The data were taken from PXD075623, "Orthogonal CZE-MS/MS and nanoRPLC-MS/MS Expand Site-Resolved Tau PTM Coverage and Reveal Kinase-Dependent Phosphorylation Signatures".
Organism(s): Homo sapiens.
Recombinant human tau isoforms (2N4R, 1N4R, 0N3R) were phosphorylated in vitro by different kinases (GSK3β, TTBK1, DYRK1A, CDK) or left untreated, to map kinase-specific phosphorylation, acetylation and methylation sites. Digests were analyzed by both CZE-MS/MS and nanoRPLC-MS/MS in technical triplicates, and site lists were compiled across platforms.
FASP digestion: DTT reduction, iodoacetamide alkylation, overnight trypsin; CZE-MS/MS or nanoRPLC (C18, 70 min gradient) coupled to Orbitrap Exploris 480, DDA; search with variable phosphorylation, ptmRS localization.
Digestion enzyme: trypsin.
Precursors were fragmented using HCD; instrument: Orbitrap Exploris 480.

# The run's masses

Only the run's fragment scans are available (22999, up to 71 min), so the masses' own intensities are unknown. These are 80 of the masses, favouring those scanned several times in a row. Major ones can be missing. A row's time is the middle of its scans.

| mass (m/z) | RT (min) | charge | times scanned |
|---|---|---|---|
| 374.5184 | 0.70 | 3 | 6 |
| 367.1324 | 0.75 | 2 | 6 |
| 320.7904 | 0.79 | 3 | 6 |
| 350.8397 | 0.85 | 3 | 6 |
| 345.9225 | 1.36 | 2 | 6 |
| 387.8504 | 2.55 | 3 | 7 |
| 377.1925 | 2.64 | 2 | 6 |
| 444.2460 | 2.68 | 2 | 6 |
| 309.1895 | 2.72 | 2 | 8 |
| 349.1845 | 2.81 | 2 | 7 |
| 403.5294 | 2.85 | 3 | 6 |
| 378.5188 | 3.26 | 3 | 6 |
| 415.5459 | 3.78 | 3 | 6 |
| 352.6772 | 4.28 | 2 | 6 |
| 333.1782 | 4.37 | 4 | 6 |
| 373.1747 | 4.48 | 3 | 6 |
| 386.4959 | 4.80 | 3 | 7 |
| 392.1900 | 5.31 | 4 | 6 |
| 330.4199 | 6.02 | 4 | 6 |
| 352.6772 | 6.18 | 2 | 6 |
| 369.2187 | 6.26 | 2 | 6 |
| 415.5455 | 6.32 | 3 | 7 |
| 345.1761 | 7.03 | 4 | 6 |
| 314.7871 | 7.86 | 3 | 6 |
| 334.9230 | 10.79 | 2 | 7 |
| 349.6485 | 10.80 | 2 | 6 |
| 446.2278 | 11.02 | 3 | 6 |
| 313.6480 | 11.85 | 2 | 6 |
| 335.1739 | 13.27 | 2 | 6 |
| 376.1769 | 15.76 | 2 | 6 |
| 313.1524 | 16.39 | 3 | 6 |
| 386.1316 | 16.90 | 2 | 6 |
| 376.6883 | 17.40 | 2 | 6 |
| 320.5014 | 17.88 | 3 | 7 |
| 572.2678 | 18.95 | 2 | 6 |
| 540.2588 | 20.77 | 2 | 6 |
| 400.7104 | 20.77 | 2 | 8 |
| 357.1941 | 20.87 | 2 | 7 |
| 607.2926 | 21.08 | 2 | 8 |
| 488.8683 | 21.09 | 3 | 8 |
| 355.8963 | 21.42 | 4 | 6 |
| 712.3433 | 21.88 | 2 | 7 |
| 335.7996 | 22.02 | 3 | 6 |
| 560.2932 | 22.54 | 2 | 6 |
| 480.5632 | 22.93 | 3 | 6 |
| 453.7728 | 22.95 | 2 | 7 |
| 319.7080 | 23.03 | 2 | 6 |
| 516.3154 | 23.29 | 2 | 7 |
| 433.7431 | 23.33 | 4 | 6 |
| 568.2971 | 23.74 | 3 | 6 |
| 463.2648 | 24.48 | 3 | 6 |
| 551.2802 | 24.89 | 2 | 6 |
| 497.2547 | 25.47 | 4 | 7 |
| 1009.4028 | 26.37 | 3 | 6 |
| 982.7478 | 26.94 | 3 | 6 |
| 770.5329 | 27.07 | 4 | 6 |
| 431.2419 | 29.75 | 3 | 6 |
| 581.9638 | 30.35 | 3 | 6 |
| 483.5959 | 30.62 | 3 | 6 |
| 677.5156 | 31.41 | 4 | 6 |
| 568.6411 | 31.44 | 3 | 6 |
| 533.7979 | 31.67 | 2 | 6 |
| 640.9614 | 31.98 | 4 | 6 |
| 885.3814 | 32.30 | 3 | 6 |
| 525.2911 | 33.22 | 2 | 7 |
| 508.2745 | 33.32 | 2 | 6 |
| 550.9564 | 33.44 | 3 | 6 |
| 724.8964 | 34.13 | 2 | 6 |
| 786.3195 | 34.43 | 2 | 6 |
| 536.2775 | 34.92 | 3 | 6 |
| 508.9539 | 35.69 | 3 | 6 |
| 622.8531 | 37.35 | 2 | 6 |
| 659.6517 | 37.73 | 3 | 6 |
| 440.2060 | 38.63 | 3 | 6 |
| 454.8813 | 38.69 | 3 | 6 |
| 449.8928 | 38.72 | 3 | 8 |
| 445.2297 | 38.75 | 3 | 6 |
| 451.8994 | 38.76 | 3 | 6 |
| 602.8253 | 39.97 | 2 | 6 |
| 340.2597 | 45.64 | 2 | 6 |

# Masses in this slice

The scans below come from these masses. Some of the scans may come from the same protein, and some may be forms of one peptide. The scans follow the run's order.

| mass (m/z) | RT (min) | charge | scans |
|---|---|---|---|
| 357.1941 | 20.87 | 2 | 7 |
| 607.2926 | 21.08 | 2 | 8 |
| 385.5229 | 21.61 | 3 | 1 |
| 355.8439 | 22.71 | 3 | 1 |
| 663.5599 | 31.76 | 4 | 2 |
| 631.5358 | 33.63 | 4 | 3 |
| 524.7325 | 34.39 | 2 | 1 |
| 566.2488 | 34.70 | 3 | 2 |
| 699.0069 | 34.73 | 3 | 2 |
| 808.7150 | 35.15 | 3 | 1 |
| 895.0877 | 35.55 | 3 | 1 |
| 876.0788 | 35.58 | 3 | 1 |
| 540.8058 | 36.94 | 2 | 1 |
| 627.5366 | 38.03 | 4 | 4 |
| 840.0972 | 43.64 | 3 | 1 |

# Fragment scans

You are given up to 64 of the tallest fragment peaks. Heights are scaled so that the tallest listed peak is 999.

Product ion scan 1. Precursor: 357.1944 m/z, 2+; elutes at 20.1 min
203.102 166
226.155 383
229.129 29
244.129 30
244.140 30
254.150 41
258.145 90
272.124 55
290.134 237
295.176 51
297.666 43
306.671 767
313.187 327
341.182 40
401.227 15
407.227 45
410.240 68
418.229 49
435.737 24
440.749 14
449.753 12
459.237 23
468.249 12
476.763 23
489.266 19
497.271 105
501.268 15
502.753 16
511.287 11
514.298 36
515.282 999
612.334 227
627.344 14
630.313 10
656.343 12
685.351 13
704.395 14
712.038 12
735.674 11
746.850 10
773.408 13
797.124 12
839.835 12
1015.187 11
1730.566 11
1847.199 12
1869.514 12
Interpreted peaks:
ion	m/z
y4	418.229
y5 +P	515.282
y5++	258.145
y6 +P	612.334
y6++	306.671
y2-H2O	226.155
y3-H2O	313.187
y5-H2O	497.271
y6-H2O++	297.666
int PSS	272.124
Sequence: TPPSSPK (85%) or none of these (15%)
Source protein: AP2-associated protein kinase 1 (AAK1, Q2M2I8) (or a close relative)

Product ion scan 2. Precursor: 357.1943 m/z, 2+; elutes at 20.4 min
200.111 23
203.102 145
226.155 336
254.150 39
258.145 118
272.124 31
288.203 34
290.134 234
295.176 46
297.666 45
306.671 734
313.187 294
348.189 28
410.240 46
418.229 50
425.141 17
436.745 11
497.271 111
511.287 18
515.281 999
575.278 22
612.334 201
The same precursor as scan 1 and at about the same time. The peaks in common include scan 1's y4, y5, y5++, y6 and y6++.
Interpreted peaks:
ion	m/z
y4	418.229
y5 +P	515.281
y5++	258.145
y6 +P	612.334
y6++	306.671
y2-H2O	226.155
y3-H2O	313.187
y5-H2O	497.271
y6-H2O++	297.666
parent-H2O++	348.189
int PSS	272.124
Sequence: TPPSSPK (95%)
Source protein: AP2-associated protein kinase 1 (AAK1, Q2M2I8) (or a close relative)

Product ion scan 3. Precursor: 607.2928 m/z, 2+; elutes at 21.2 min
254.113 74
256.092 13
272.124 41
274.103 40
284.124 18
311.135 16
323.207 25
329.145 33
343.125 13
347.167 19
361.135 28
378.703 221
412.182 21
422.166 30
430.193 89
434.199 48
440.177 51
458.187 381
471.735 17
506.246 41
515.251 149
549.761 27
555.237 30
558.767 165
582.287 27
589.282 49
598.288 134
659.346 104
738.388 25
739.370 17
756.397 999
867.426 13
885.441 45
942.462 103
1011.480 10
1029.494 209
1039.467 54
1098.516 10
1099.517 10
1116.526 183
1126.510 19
Interpreted peaks: none
Sequence: no peptide assigned

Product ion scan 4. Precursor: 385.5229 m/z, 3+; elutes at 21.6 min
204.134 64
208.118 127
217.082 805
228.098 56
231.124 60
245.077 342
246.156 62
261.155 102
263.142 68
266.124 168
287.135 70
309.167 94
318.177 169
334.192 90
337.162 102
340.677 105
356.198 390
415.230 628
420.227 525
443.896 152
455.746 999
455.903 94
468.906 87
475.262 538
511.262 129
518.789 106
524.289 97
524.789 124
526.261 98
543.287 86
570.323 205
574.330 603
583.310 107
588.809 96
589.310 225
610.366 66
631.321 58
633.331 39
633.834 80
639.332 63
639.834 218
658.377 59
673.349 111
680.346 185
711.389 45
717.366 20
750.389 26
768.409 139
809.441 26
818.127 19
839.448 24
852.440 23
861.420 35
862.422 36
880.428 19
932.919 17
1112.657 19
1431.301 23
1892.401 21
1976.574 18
Interpreted peaks:
ion	m/z
y2 +AR	246.156
y4 +TQ	475.262
y5 +V	574.330
y6 +H	711.389
y6++	356.198
y7 +G	768.409
y8 +A	839.448
y8++	420.227
y9++ +A	455.746
b2 +DE	245.077
y10-H2O++	511.262
a2	217.082
int AGH	266.124
int AAGH	337.162
Sequence: DEAAGHVTQAR (99%)
Source protein: a variant or close relative of Microtubule-associated protein tau (MAPT, P10636)

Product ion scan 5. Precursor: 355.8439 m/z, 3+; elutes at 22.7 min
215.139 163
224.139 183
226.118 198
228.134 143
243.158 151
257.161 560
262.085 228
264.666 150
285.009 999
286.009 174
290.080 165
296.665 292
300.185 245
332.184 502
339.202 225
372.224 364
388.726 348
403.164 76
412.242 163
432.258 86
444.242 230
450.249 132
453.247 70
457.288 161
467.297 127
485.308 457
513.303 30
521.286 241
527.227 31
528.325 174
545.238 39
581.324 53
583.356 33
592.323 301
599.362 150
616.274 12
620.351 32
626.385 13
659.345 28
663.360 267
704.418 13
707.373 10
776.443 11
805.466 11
Interpreted peaks:
ion	m/z
y3 +M[+15.9949]KR	450.249
y4 +A	521.286
y5 +A	592.323
y5++	296.665
y6 +A	663.360
y6++	332.184
y7 +L	776.443
y7++	388.726
y8++ +E	453.247
b2 +C[+57.0215]E	290.080
b3 +L	403.164
b5 +AA	545.238
b6 +A	616.274
y4-CH4SO	457.288
y5-CH4SO	528.325
y5-CH4SO++	264.666
y6-CH4SO	599.362
y6-CH4SO++	300.185
y8-H2O++	444.242
b5-H2O	527.227
a2	262.085
Sequence: C[+57.0215]ELAAAM[+15.9949]KR (99%)
Source protein: Lysozyme C (LYZ, P00698, Gallus gallus), a common contaminant

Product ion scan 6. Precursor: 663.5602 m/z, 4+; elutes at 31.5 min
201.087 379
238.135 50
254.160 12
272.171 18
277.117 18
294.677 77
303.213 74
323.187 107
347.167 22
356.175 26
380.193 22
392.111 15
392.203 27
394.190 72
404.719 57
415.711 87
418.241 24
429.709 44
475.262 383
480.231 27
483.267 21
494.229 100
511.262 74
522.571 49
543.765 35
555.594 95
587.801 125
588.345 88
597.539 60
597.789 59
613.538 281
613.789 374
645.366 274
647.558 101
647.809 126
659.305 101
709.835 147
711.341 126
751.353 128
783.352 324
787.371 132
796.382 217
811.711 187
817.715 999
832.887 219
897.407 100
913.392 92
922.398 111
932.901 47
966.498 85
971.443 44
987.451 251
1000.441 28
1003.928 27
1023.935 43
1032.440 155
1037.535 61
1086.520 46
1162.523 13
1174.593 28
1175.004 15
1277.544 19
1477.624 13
Interpreted peaks:
ion	m/z
y2 +RK	303.213
y3 +D	418.241
y4 +G	475.262
y4++	238.135
y5 +L	588.345
y5++	294.677
y6 +G	645.366
y6++	323.187
y7++ +Y	404.719
y9 +GT	966.498
y10 +A	1037.535
y11 +H	1174.593
y11++	587.801
y11+++	392.203
y13++ +ED	709.835
y14++ +M[+15.9949]	783.352
y14+++	522.571
y15++ +V	832.887
y15+++	555.594
y16++ +E	897.407
y21+++	817.715
y21++++	613.538
b2 +AE	201.087
b6	711.341
b6++	356.175
b7++ +F	429.709
b8 +E	987.451
b8++	494.229
b9 +V	1086.520
b9++	543.765
b12 +M[+15.9949]ED	1477.624
b16++	922.398
b17++ +Y	1003.928
b18++ +G	1032.440
b21++ +LGD	1175.004
y14-CH4SO++	751.353
b6-H2O++	347.167
b16-H2O++	913.392
b18-NH3++	1023.935
parent-CH4SO++++	647.558
parent-NH3++++	659.305
int PR	254.160
int EF	277.117
int M[+15.9949]ED	392.111
int EPRQ	511.262
int PRQEFE	787.371
y21++++ iso1	613.789
parent-CH4SO++++ iso1	647.809
Sequence: AEPRQEFEVM[+15.9949]EDHAGTYGLGDRK (99%)
Source protein: Microtubule-associated protein tau (MAPT, P10636)

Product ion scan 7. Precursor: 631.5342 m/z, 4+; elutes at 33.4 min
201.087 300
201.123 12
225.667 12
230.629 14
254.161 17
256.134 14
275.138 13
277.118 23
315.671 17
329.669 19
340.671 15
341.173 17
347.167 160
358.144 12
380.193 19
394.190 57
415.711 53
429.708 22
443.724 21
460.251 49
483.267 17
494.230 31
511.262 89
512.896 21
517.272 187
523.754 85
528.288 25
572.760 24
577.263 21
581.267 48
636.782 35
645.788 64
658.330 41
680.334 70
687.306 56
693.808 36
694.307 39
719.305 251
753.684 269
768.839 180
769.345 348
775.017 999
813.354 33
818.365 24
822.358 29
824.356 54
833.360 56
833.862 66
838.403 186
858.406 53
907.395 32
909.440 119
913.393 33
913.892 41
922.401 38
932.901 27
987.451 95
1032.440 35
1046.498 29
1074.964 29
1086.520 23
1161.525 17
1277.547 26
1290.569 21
Relative to scan 6, this peptide measures about 128.10 Da lighter. Shared peaks include that scan's b2, b7++, b8, b8++, b9, b16++ and b18++. Shifted by that mass, divided by the ion's charge: that scan's y4 to 347.167 (y3 here), y5 to 460.251 (y4 here), y5++ to 230.629 (y4++ here), y6 to 517.272 (y5 here), y7++ to 340.671 (y6++ here).
Interpreted peaks:
ion	m/z
y3 +GDR	347.167
y4 +L	460.251
y4++	230.629
y5 +G	517.272
y6 +Y	680.334
y6++	340.671
y8 +GT	838.403
y9 +A	909.440
y10 +H	1046.498
y10++	523.754
y11 +D	1161.525
y11++	581.267
y12 +E	1290.569
y12++	645.788
y13++ +M[+15.9949]	719.305
y14++ +V	768.839
y14+++	512.896
y15++ +E	833.360
y20+++	775.017
b2 +AE	201.087
b7	858.406
b7++	429.708
b8 +E	987.451
b8++	494.230
b9 +V	1086.520
b16++	922.401
b18++ +YG	1032.440
y12-H2O++	636.782
y13-CH4SO++	687.306
y15-H2O++	824.356
b6-NH3	694.307
b16-H2O++	913.393
b16-NH3++	913.892
int PR	254.161
int EF	277.118
int EPRQ	511.262
int PRQEF	658.330
y15++ iso1	833.862
Sequence: AEPRQEFEVM[+15.9949]EDHAGTYGLGDR (99%)
Source protein: Microtubule-associated protein tau (MAPT, P10636)

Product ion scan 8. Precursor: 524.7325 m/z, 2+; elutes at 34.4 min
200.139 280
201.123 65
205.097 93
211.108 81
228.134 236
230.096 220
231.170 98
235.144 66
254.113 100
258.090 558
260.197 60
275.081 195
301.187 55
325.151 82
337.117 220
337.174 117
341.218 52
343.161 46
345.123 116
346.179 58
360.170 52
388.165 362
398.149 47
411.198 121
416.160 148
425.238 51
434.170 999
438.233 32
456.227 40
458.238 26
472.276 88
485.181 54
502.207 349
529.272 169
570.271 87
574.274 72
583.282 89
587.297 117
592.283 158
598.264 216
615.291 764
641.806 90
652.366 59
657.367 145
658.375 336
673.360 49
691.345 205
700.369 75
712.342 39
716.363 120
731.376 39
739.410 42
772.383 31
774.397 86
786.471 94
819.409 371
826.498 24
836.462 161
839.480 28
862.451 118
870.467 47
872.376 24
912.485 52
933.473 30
Interpreted peaks:
ion	m/z
y3 +C[+57.0215]SA	337.117
y4 +P	434.170
b2 +NL	228.134
b3 +C[+57.0215]	388.165
b4 +N	502.207
b5 +I	615.291
b6 +P	712.342
b7 +C[+57.0215]	872.376
y4-H2O	416.160
b2-NH3	211.108
b4-NH3	485.181
b5-NH3	598.264
a2	200.139
a3	360.170
a5	587.297
int PC[+57.0215]-CO	230.096
int PC[+57.0215]	258.090
int C[+57.0215]N	275.081
int PC[+57.0215]S	345.123
Sequence: NLC[+57.0215]NIPC[+57.0215]SA (99%)
Source protein: Lysozyme C (LYZ, P00698, Gallus gallus), a common contaminant

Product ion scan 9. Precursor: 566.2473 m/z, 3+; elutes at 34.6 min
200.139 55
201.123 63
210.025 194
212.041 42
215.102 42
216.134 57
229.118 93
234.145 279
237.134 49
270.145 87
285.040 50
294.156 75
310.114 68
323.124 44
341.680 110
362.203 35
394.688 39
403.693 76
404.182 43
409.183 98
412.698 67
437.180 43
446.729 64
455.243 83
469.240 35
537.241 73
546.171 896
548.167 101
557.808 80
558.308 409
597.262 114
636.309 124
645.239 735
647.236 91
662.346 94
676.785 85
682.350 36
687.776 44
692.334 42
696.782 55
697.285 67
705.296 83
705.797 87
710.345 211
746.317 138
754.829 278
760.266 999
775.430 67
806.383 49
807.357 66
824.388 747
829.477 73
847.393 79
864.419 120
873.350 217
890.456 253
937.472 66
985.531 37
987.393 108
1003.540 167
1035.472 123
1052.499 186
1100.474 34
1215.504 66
Interpreted peaks: none
Sequence: unknown

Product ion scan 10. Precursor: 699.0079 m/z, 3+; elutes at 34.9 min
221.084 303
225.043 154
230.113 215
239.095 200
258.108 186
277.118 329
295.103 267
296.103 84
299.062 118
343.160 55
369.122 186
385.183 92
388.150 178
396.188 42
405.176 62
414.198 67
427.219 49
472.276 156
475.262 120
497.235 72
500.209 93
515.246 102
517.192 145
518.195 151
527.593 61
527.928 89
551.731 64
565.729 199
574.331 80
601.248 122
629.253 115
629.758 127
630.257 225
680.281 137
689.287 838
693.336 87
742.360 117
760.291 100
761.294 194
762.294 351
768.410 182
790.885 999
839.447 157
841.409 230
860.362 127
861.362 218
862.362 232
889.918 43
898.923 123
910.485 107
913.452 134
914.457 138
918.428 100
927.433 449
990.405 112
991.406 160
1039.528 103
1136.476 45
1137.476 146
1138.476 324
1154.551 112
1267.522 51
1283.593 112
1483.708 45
Compared with scan 4, the neutral mass is about 940.45 Da heavier. Recurring here: scan 4's y4, y5, y7 and y8.
Interpreted peaks:
ion	m/z
y4	475.262
y5 +V	574.331
y7 +GH	768.410
y8 +A	839.447
y9 +A	910.485
y10 +E	1039.528
y11 +D	1154.551
y12 +E	1283.593
y14 +SL	1483.708
y14++	742.360
y15++ +P	790.885
y16++ +T	841.409
y17++ +D	898.923
y18++ +G	927.433
b5	414.198
b6 +T	515.246
y17-H2O++	889.918
y18-H2O++	918.428
b5-H2O	396.188
b6-H2O	497.235
parent-NH3+++	693.336
int GIGD	343.160
int PSLE	427.219
Sequence: AGIGDTPSLEDEAAGHVTQAR (99%)
Source protein: a variant or close relative of Microtubule-associated protein tau (MAPT, P10636)

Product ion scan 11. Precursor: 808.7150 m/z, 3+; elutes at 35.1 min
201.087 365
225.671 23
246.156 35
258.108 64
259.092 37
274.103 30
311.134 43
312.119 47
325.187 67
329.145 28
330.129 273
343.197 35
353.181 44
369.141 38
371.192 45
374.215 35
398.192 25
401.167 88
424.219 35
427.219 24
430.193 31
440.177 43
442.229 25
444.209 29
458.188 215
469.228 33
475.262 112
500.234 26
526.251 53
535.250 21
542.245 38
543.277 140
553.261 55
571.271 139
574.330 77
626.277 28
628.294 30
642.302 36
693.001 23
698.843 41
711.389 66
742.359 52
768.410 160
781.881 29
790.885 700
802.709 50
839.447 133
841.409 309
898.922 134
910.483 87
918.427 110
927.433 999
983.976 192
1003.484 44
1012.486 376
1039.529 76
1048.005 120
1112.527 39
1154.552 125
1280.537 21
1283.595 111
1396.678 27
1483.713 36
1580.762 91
Against scan 10, the neutral mass is about 329.12 Da heavier. The peaks in common include scan 10's y11, y12, y14, y14++, y15++, y16++, y17++ and y18++.
Interpreted peaks:
ion	m/z
y2 +AR	246.156
y3 +Q	374.215
y4 +T	475.262
y5 +V	574.330
y6 +H	711.389
y7 +G	768.410
y8 +A	839.447
y9 +A	910.483
y10 +E	1039.529
y11 +D	1154.552
y12 +E	1283.595
y12++	642.302
y13 +L	1396.678
y13++	698.843
y14 +S	1483.713
y14++	742.359
y15 +P	1580.762
y15++	790.885
y16++ +T	841.409
y17++ +D	898.922
y18++ +G	927.433
y19++ +I	983.976
y20++ +G	1012.486
y21++ +A	1048.005
y22++ +E	1112.527
b2 +AE	201.087
b3 +E	330.129
b4 +A	401.167
b5 +G	458.188
b6 +I	571.271
b7 +G	628.294
y15-H2O++	781.881
y18-H2O++	918.427
y20-H2O++	1003.484
b3-H2O	312.119
b5-H2O	440.177
b6-H2O	553.261
a5	430.193
a6	543.277
parent-H2O+++	802.709
int EAG	258.108
int EE	259.092
int GDT	274.103
int EAAG	329.145
int EAGI	371.192
int PSLE	427.219
int PSLED	542.245
Sequence: AEEAGIGDTPSLEDEAAGHVTQAR (99%)
Source protein: a variant or close relative of Microtubule-associated protein tau (MAPT, P10636)

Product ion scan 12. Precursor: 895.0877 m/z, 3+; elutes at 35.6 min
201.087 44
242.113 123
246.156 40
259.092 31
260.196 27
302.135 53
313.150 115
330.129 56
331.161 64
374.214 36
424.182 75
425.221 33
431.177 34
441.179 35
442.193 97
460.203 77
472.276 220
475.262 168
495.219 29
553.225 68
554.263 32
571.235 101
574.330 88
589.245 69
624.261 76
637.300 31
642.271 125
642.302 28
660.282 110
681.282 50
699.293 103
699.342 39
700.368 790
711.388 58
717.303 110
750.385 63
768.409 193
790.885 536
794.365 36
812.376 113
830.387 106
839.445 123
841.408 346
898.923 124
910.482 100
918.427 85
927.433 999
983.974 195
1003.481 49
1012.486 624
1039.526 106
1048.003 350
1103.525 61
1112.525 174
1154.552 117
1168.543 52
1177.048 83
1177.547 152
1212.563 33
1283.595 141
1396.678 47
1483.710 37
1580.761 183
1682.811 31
Relative to scan 11, this peptide measures about 259.12 Da heavier. The peaks in common include scan 11's y15++, y16++, y17++, y18++, y19++, y20++, y21++ and y22++. Moved by the same mass: scan 11's b2 to 460.203 (b5 here), b3 to 589.245 (b6 here), b4 to 660.282 (b7 here), b5 to 717.303 (b8 here), b6 to 830.387 (b9 here).
Interpreted peaks:
ion	m/z
y2 +AR	246.156
y3 +Q	374.214
y4 +T	475.262
y5 +V	574.330
y6 +H	711.388
y7 +G	768.409
y8 +A	839.445
y9 +A	910.482
y10 +E	1039.526
y11 +D	1154.552
y12 +E	1283.595
y12++	642.302
y13 +L	1396.678
y14 +S	1483.710
y15 +P	1580.761
y15++	790.885
y16++ +T	841.408
y17++ +D	898.923
y18++ +G	927.433
y19++ +I	983.974
y20++ +G	1012.486
y21++ +A	1048.003
y22++ +E	1112.525
y23++ +E	1177.048
y24++ +A	1212.563
b4	331.161
b5 +E	460.203
b6 +E	589.245
b7 +A	660.282
b8 +G	717.303
b9 +I	830.387
y18-H2O++	918.427
y20-H2O++	1003.481
y22-H2O++	1103.525
y23-NH3++	1168.543
b3-H2O	242.113
b4-H2O	313.150
b5-H2O	442.193
b6-H2O	571.235
b7-H2O	642.271
b8-H2O	699.293
b9-H2O	812.376
int AE	201.087
int EE	259.092
int TAE	302.135
int AEE	330.129
int TAEE	431.177
y23++ iso1	1177.547
Sequence: GTTAEEAGIGDTPSLEDEAAGHVTQAR (99%)
Source protein: a variant or close relative of Microtubule-associated protein tau (MAPT, P10636)

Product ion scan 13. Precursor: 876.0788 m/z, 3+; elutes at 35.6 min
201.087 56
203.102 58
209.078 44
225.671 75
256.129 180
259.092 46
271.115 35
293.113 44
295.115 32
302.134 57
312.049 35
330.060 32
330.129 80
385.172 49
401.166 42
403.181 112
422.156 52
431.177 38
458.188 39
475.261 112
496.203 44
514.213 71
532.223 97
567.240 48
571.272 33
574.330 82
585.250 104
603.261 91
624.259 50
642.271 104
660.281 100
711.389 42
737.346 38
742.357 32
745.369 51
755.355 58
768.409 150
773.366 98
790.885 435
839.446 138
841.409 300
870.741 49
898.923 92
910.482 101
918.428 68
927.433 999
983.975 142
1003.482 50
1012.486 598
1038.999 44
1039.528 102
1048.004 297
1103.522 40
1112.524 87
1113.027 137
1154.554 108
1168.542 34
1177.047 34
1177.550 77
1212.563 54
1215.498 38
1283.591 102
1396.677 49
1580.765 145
Compared with scan 12, this peptide measures about 57.03 Da lighter. The peaks in common include scan 12's y17++, y18++, y19++, y20++, y21++, y22++, y23++ and y24++. Moved by the same mass: that scan's b5 to 403.181 (b4 here), b6 to 532.223 (b5 here), b7 to 603.261 (b6 here), b8 to 660.281 (b7 here), b9 to 773.366 (b8 here).
Interpreted peaks:
ion	m/z
y4	475.261
y5 +V	574.330
y6 +H	711.389
y7 +G	768.409
y8 +A	839.446
y9 +A	910.482
y10 +E	1039.528
y11 +D	1154.554
y12 +E	1283.591
y13 +L	1396.677
y14++ +S	742.357
y15 +P	1580.765
y15++	790.885
y16++ +T	841.409
y17++ +D	898.923
y18++ +G	927.433
y19++ +I	983.975
y20++ +G	1012.486
y21++ +A	1048.004
y22++ +E	1112.524
y23++ +E	1177.047
y24++ +A	1212.563
b2 +TT	203.102
b4 +AE	403.181
b5 +E	532.223
b6 +A	603.261
b7 +G	660.281
b8 +I	773.366
y18-H2O++	918.428
y20-H2O++	1003.482
y21-H2O++	1038.999
y22-H2O++	1103.522
y23-NH3++	1168.542
b3-H2O	256.129
b4-H2O	385.172
b5-H2O	514.213
b6-H2O	585.250
b7-H2O	642.271
b8-H2O	755.355
a8	745.369
int AE	201.087
int EE	259.092
int TAE	302.134
int AEE	330.129
int AEEA	401.166
int TAEE	431.177
y22++ iso1	1113.027
y23++ iso1	1177.550
Sequence: TTAEEAGIGDTPSLEDEAAGHVTQAR (99%)
Source protein: a variant or close relative of Microtubule-associated protein tau (MAPT, P10636)

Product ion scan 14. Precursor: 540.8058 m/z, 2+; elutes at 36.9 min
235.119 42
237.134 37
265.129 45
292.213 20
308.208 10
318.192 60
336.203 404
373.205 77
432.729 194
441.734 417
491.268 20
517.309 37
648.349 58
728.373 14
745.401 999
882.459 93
Interpreted peaks:
ion	m/z
y6	745.401
y6++	373.205
y7 +H	882.459
y7++	441.734
y8++ +V	491.268
b3 +VVH	336.203
b4++ +H	237.134
y6-NH3	728.373
y7-H2O++	432.729
b3-H2O	318.192
a3	308.208
Sequence: VVHHTGRFK (99%)
Source protein: Apolipoprotein A-V (APOA5, Q6Q788)

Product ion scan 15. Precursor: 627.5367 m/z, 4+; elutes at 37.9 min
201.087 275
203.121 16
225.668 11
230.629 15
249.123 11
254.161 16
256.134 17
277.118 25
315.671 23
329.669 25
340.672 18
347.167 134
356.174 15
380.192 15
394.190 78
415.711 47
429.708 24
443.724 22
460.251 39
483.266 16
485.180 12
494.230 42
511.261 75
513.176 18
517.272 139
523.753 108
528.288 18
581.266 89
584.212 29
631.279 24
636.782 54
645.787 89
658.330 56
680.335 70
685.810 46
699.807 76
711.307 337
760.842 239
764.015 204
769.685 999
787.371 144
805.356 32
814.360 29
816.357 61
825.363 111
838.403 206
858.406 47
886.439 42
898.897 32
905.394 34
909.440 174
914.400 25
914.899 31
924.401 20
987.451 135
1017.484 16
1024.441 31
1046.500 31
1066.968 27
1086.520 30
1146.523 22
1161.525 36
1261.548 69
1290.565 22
Relative to scan 7, the neutral mass is about 15.99 Da lighter. Recurring here: scan 7's y8, y9, y10, y10++, y11, y11++, y12 and y12++. Shifted by that mass, divided by the ion's charge: scan 7's b16++ to 914.400, b18++ to 1024.441, y13++ to 711.307, y14++ to 760.842, y15++ to 825.363.
Interpreted peaks:
ion	m/z
y3 +GDR	347.167
y4 +L	460.251
y4++	230.629
y5 +G	517.272
y6 +Y	680.335
y6++	340.672
y8 +GT	838.403
y9 +A	909.440
y10 +H	1046.500
y10++	523.753
y11 +D	1161.525
y11++	581.266
y12 +E	1290.565
y12++	645.787
y13++ +M	711.307
y14++ +V	760.842
y15++ +E	825.363
y16++ +F	898.897
y20+++	769.685
b2 +AE	201.087
b6++	356.174
b7 +F	858.406
b7++	429.708
b8 +E	987.451
b8++	494.230
b9 +V	1086.520
b16++	914.400
b18++ +YG	1024.441
y12-H2O++	636.782
y15-H2O++	816.357
b16-H2O++	905.394
int EF-CO	249.123
int PR	254.161
int EF	277.118
int EPRQ	511.261
int MEDH	513.176
int PRQEF	658.330
int PRQEFE	787.371
b16++ iso1	914.899
Sequence: AEPRQEFEVMEDHAGTYGLGDR (99%)
Source protein: Microtubule-associated protein tau (MAPT, P10636)

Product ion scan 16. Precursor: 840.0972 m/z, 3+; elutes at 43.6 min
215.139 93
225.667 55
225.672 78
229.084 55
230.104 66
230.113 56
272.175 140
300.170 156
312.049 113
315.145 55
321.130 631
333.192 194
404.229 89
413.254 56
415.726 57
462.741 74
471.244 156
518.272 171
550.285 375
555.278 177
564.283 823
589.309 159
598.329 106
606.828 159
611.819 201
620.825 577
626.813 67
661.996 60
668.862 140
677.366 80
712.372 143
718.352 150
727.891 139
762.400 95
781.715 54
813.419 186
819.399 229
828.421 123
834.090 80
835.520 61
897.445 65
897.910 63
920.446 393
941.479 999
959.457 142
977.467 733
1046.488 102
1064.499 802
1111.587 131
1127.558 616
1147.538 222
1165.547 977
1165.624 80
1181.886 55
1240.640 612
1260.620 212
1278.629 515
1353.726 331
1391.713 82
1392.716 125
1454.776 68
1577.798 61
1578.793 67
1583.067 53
Interpreted peaks:
ion	m/z
y2 +WK	333.192
y3 +A	404.229
y4 +N	518.272
y5 +A	589.309
y6 +E	718.352
y7 +T	819.399
y8 +T	920.446
y9 +G	977.467
y10 +S	1064.499
y11 +T	1165.547
y12 +L	1278.629
y13 +L	1391.713
y14 +W	1577.798
b6	598.329
b7 +N	712.372
b8 +T	813.419
b9 +Q	941.479
b9++	471.244
b10 +W	1127.558
b10++	564.283
b11 +L	1240.640
b11++	620.825
b12 +L	1353.726
b12++	677.366
b13 +T	1454.776
b13++	727.891
y9-H2O	959.457
y10-H2O	1046.488
y11-H2O	1147.538
y12-H2O	1260.620
b10-H2O++	555.278
b11-H2O++	611.819
b14-H2O++	762.400
a3	230.113
parent-H2O+++	834.090
int LT	215.139
int WL-CO	272.175
int WL	300.170
int QW	315.145
int WLL	413.254
y13 iso1	1392.716
y14 iso1	1578.793
Sequence: GAEARINTQWLLTSGTTEANAWK (99%)
Source protein: Streptavidin (P22629, Streptomyces avidinii), a common contaminant

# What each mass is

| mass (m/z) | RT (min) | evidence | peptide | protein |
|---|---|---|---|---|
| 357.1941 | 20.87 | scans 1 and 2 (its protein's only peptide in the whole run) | TPPSSPK | AAK1 (or a close relative) (rests on one peptide) |
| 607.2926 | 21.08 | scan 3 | unknown | - |
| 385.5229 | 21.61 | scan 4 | DEAAGHVTQAR | a variant or close relative of MAPT |
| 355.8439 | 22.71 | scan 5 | C[+57.0215]ELAAAM[+15.9949]KR | LYZ of Gallus gallus, a contaminant |
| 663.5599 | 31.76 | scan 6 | AEPRQEFEVM[+15.9949]EDHAGTYGLGDRK | MAPT |
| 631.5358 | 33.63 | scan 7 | AEPRQEFEVM[+15.9949]EDHAGTYGLGDR | MAPT |
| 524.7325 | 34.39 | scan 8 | NLC[+57.0215]NIPC[+57.0215]SA | LYZ of Gallus gallus, a contaminant |
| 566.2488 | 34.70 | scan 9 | unknown | - |
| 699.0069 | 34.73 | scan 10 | AGIGDTPSLEDEAAGHVTQAR | a variant or close relative of MAPT |
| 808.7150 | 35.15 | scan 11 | AEEAGIGDTPSLEDEAAGHVTQAR | a variant or close relative of MAPT |
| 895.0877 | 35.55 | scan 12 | GTTAEEAGIGDTPSLEDEAAGHVTQAR | a variant or close relative of MAPT |
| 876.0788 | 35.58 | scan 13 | TTAEEAGIGDTPSLEDEAAGHVTQAR | a variant or close relative of MAPT |
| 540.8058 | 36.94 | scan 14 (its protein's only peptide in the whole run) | VVHHTGRFK | APOA5 (rests on one peptide) |
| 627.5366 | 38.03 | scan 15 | AEPRQEFEVMEDHAGTYGLGDR | MAPT |
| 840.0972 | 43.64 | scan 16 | GAEARINTQWLLTSGTTEANAWK | Streptavidin (P22629) of Streptomyces avidinii, a contaminant |

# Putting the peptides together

- Scans 4, 6, 7, 10, 11, 12, 13 and 15: 7 peptides of Microtubule-associated protein tau (MAPT, P10636) or of its close relatives.
- Scans 5 and 8: 2 peptides of Lysozyme C (LYZ, P00698, Gallus gallus), a common contaminant. These scans cover residues 24-32 and 92-100 of its 147 residues.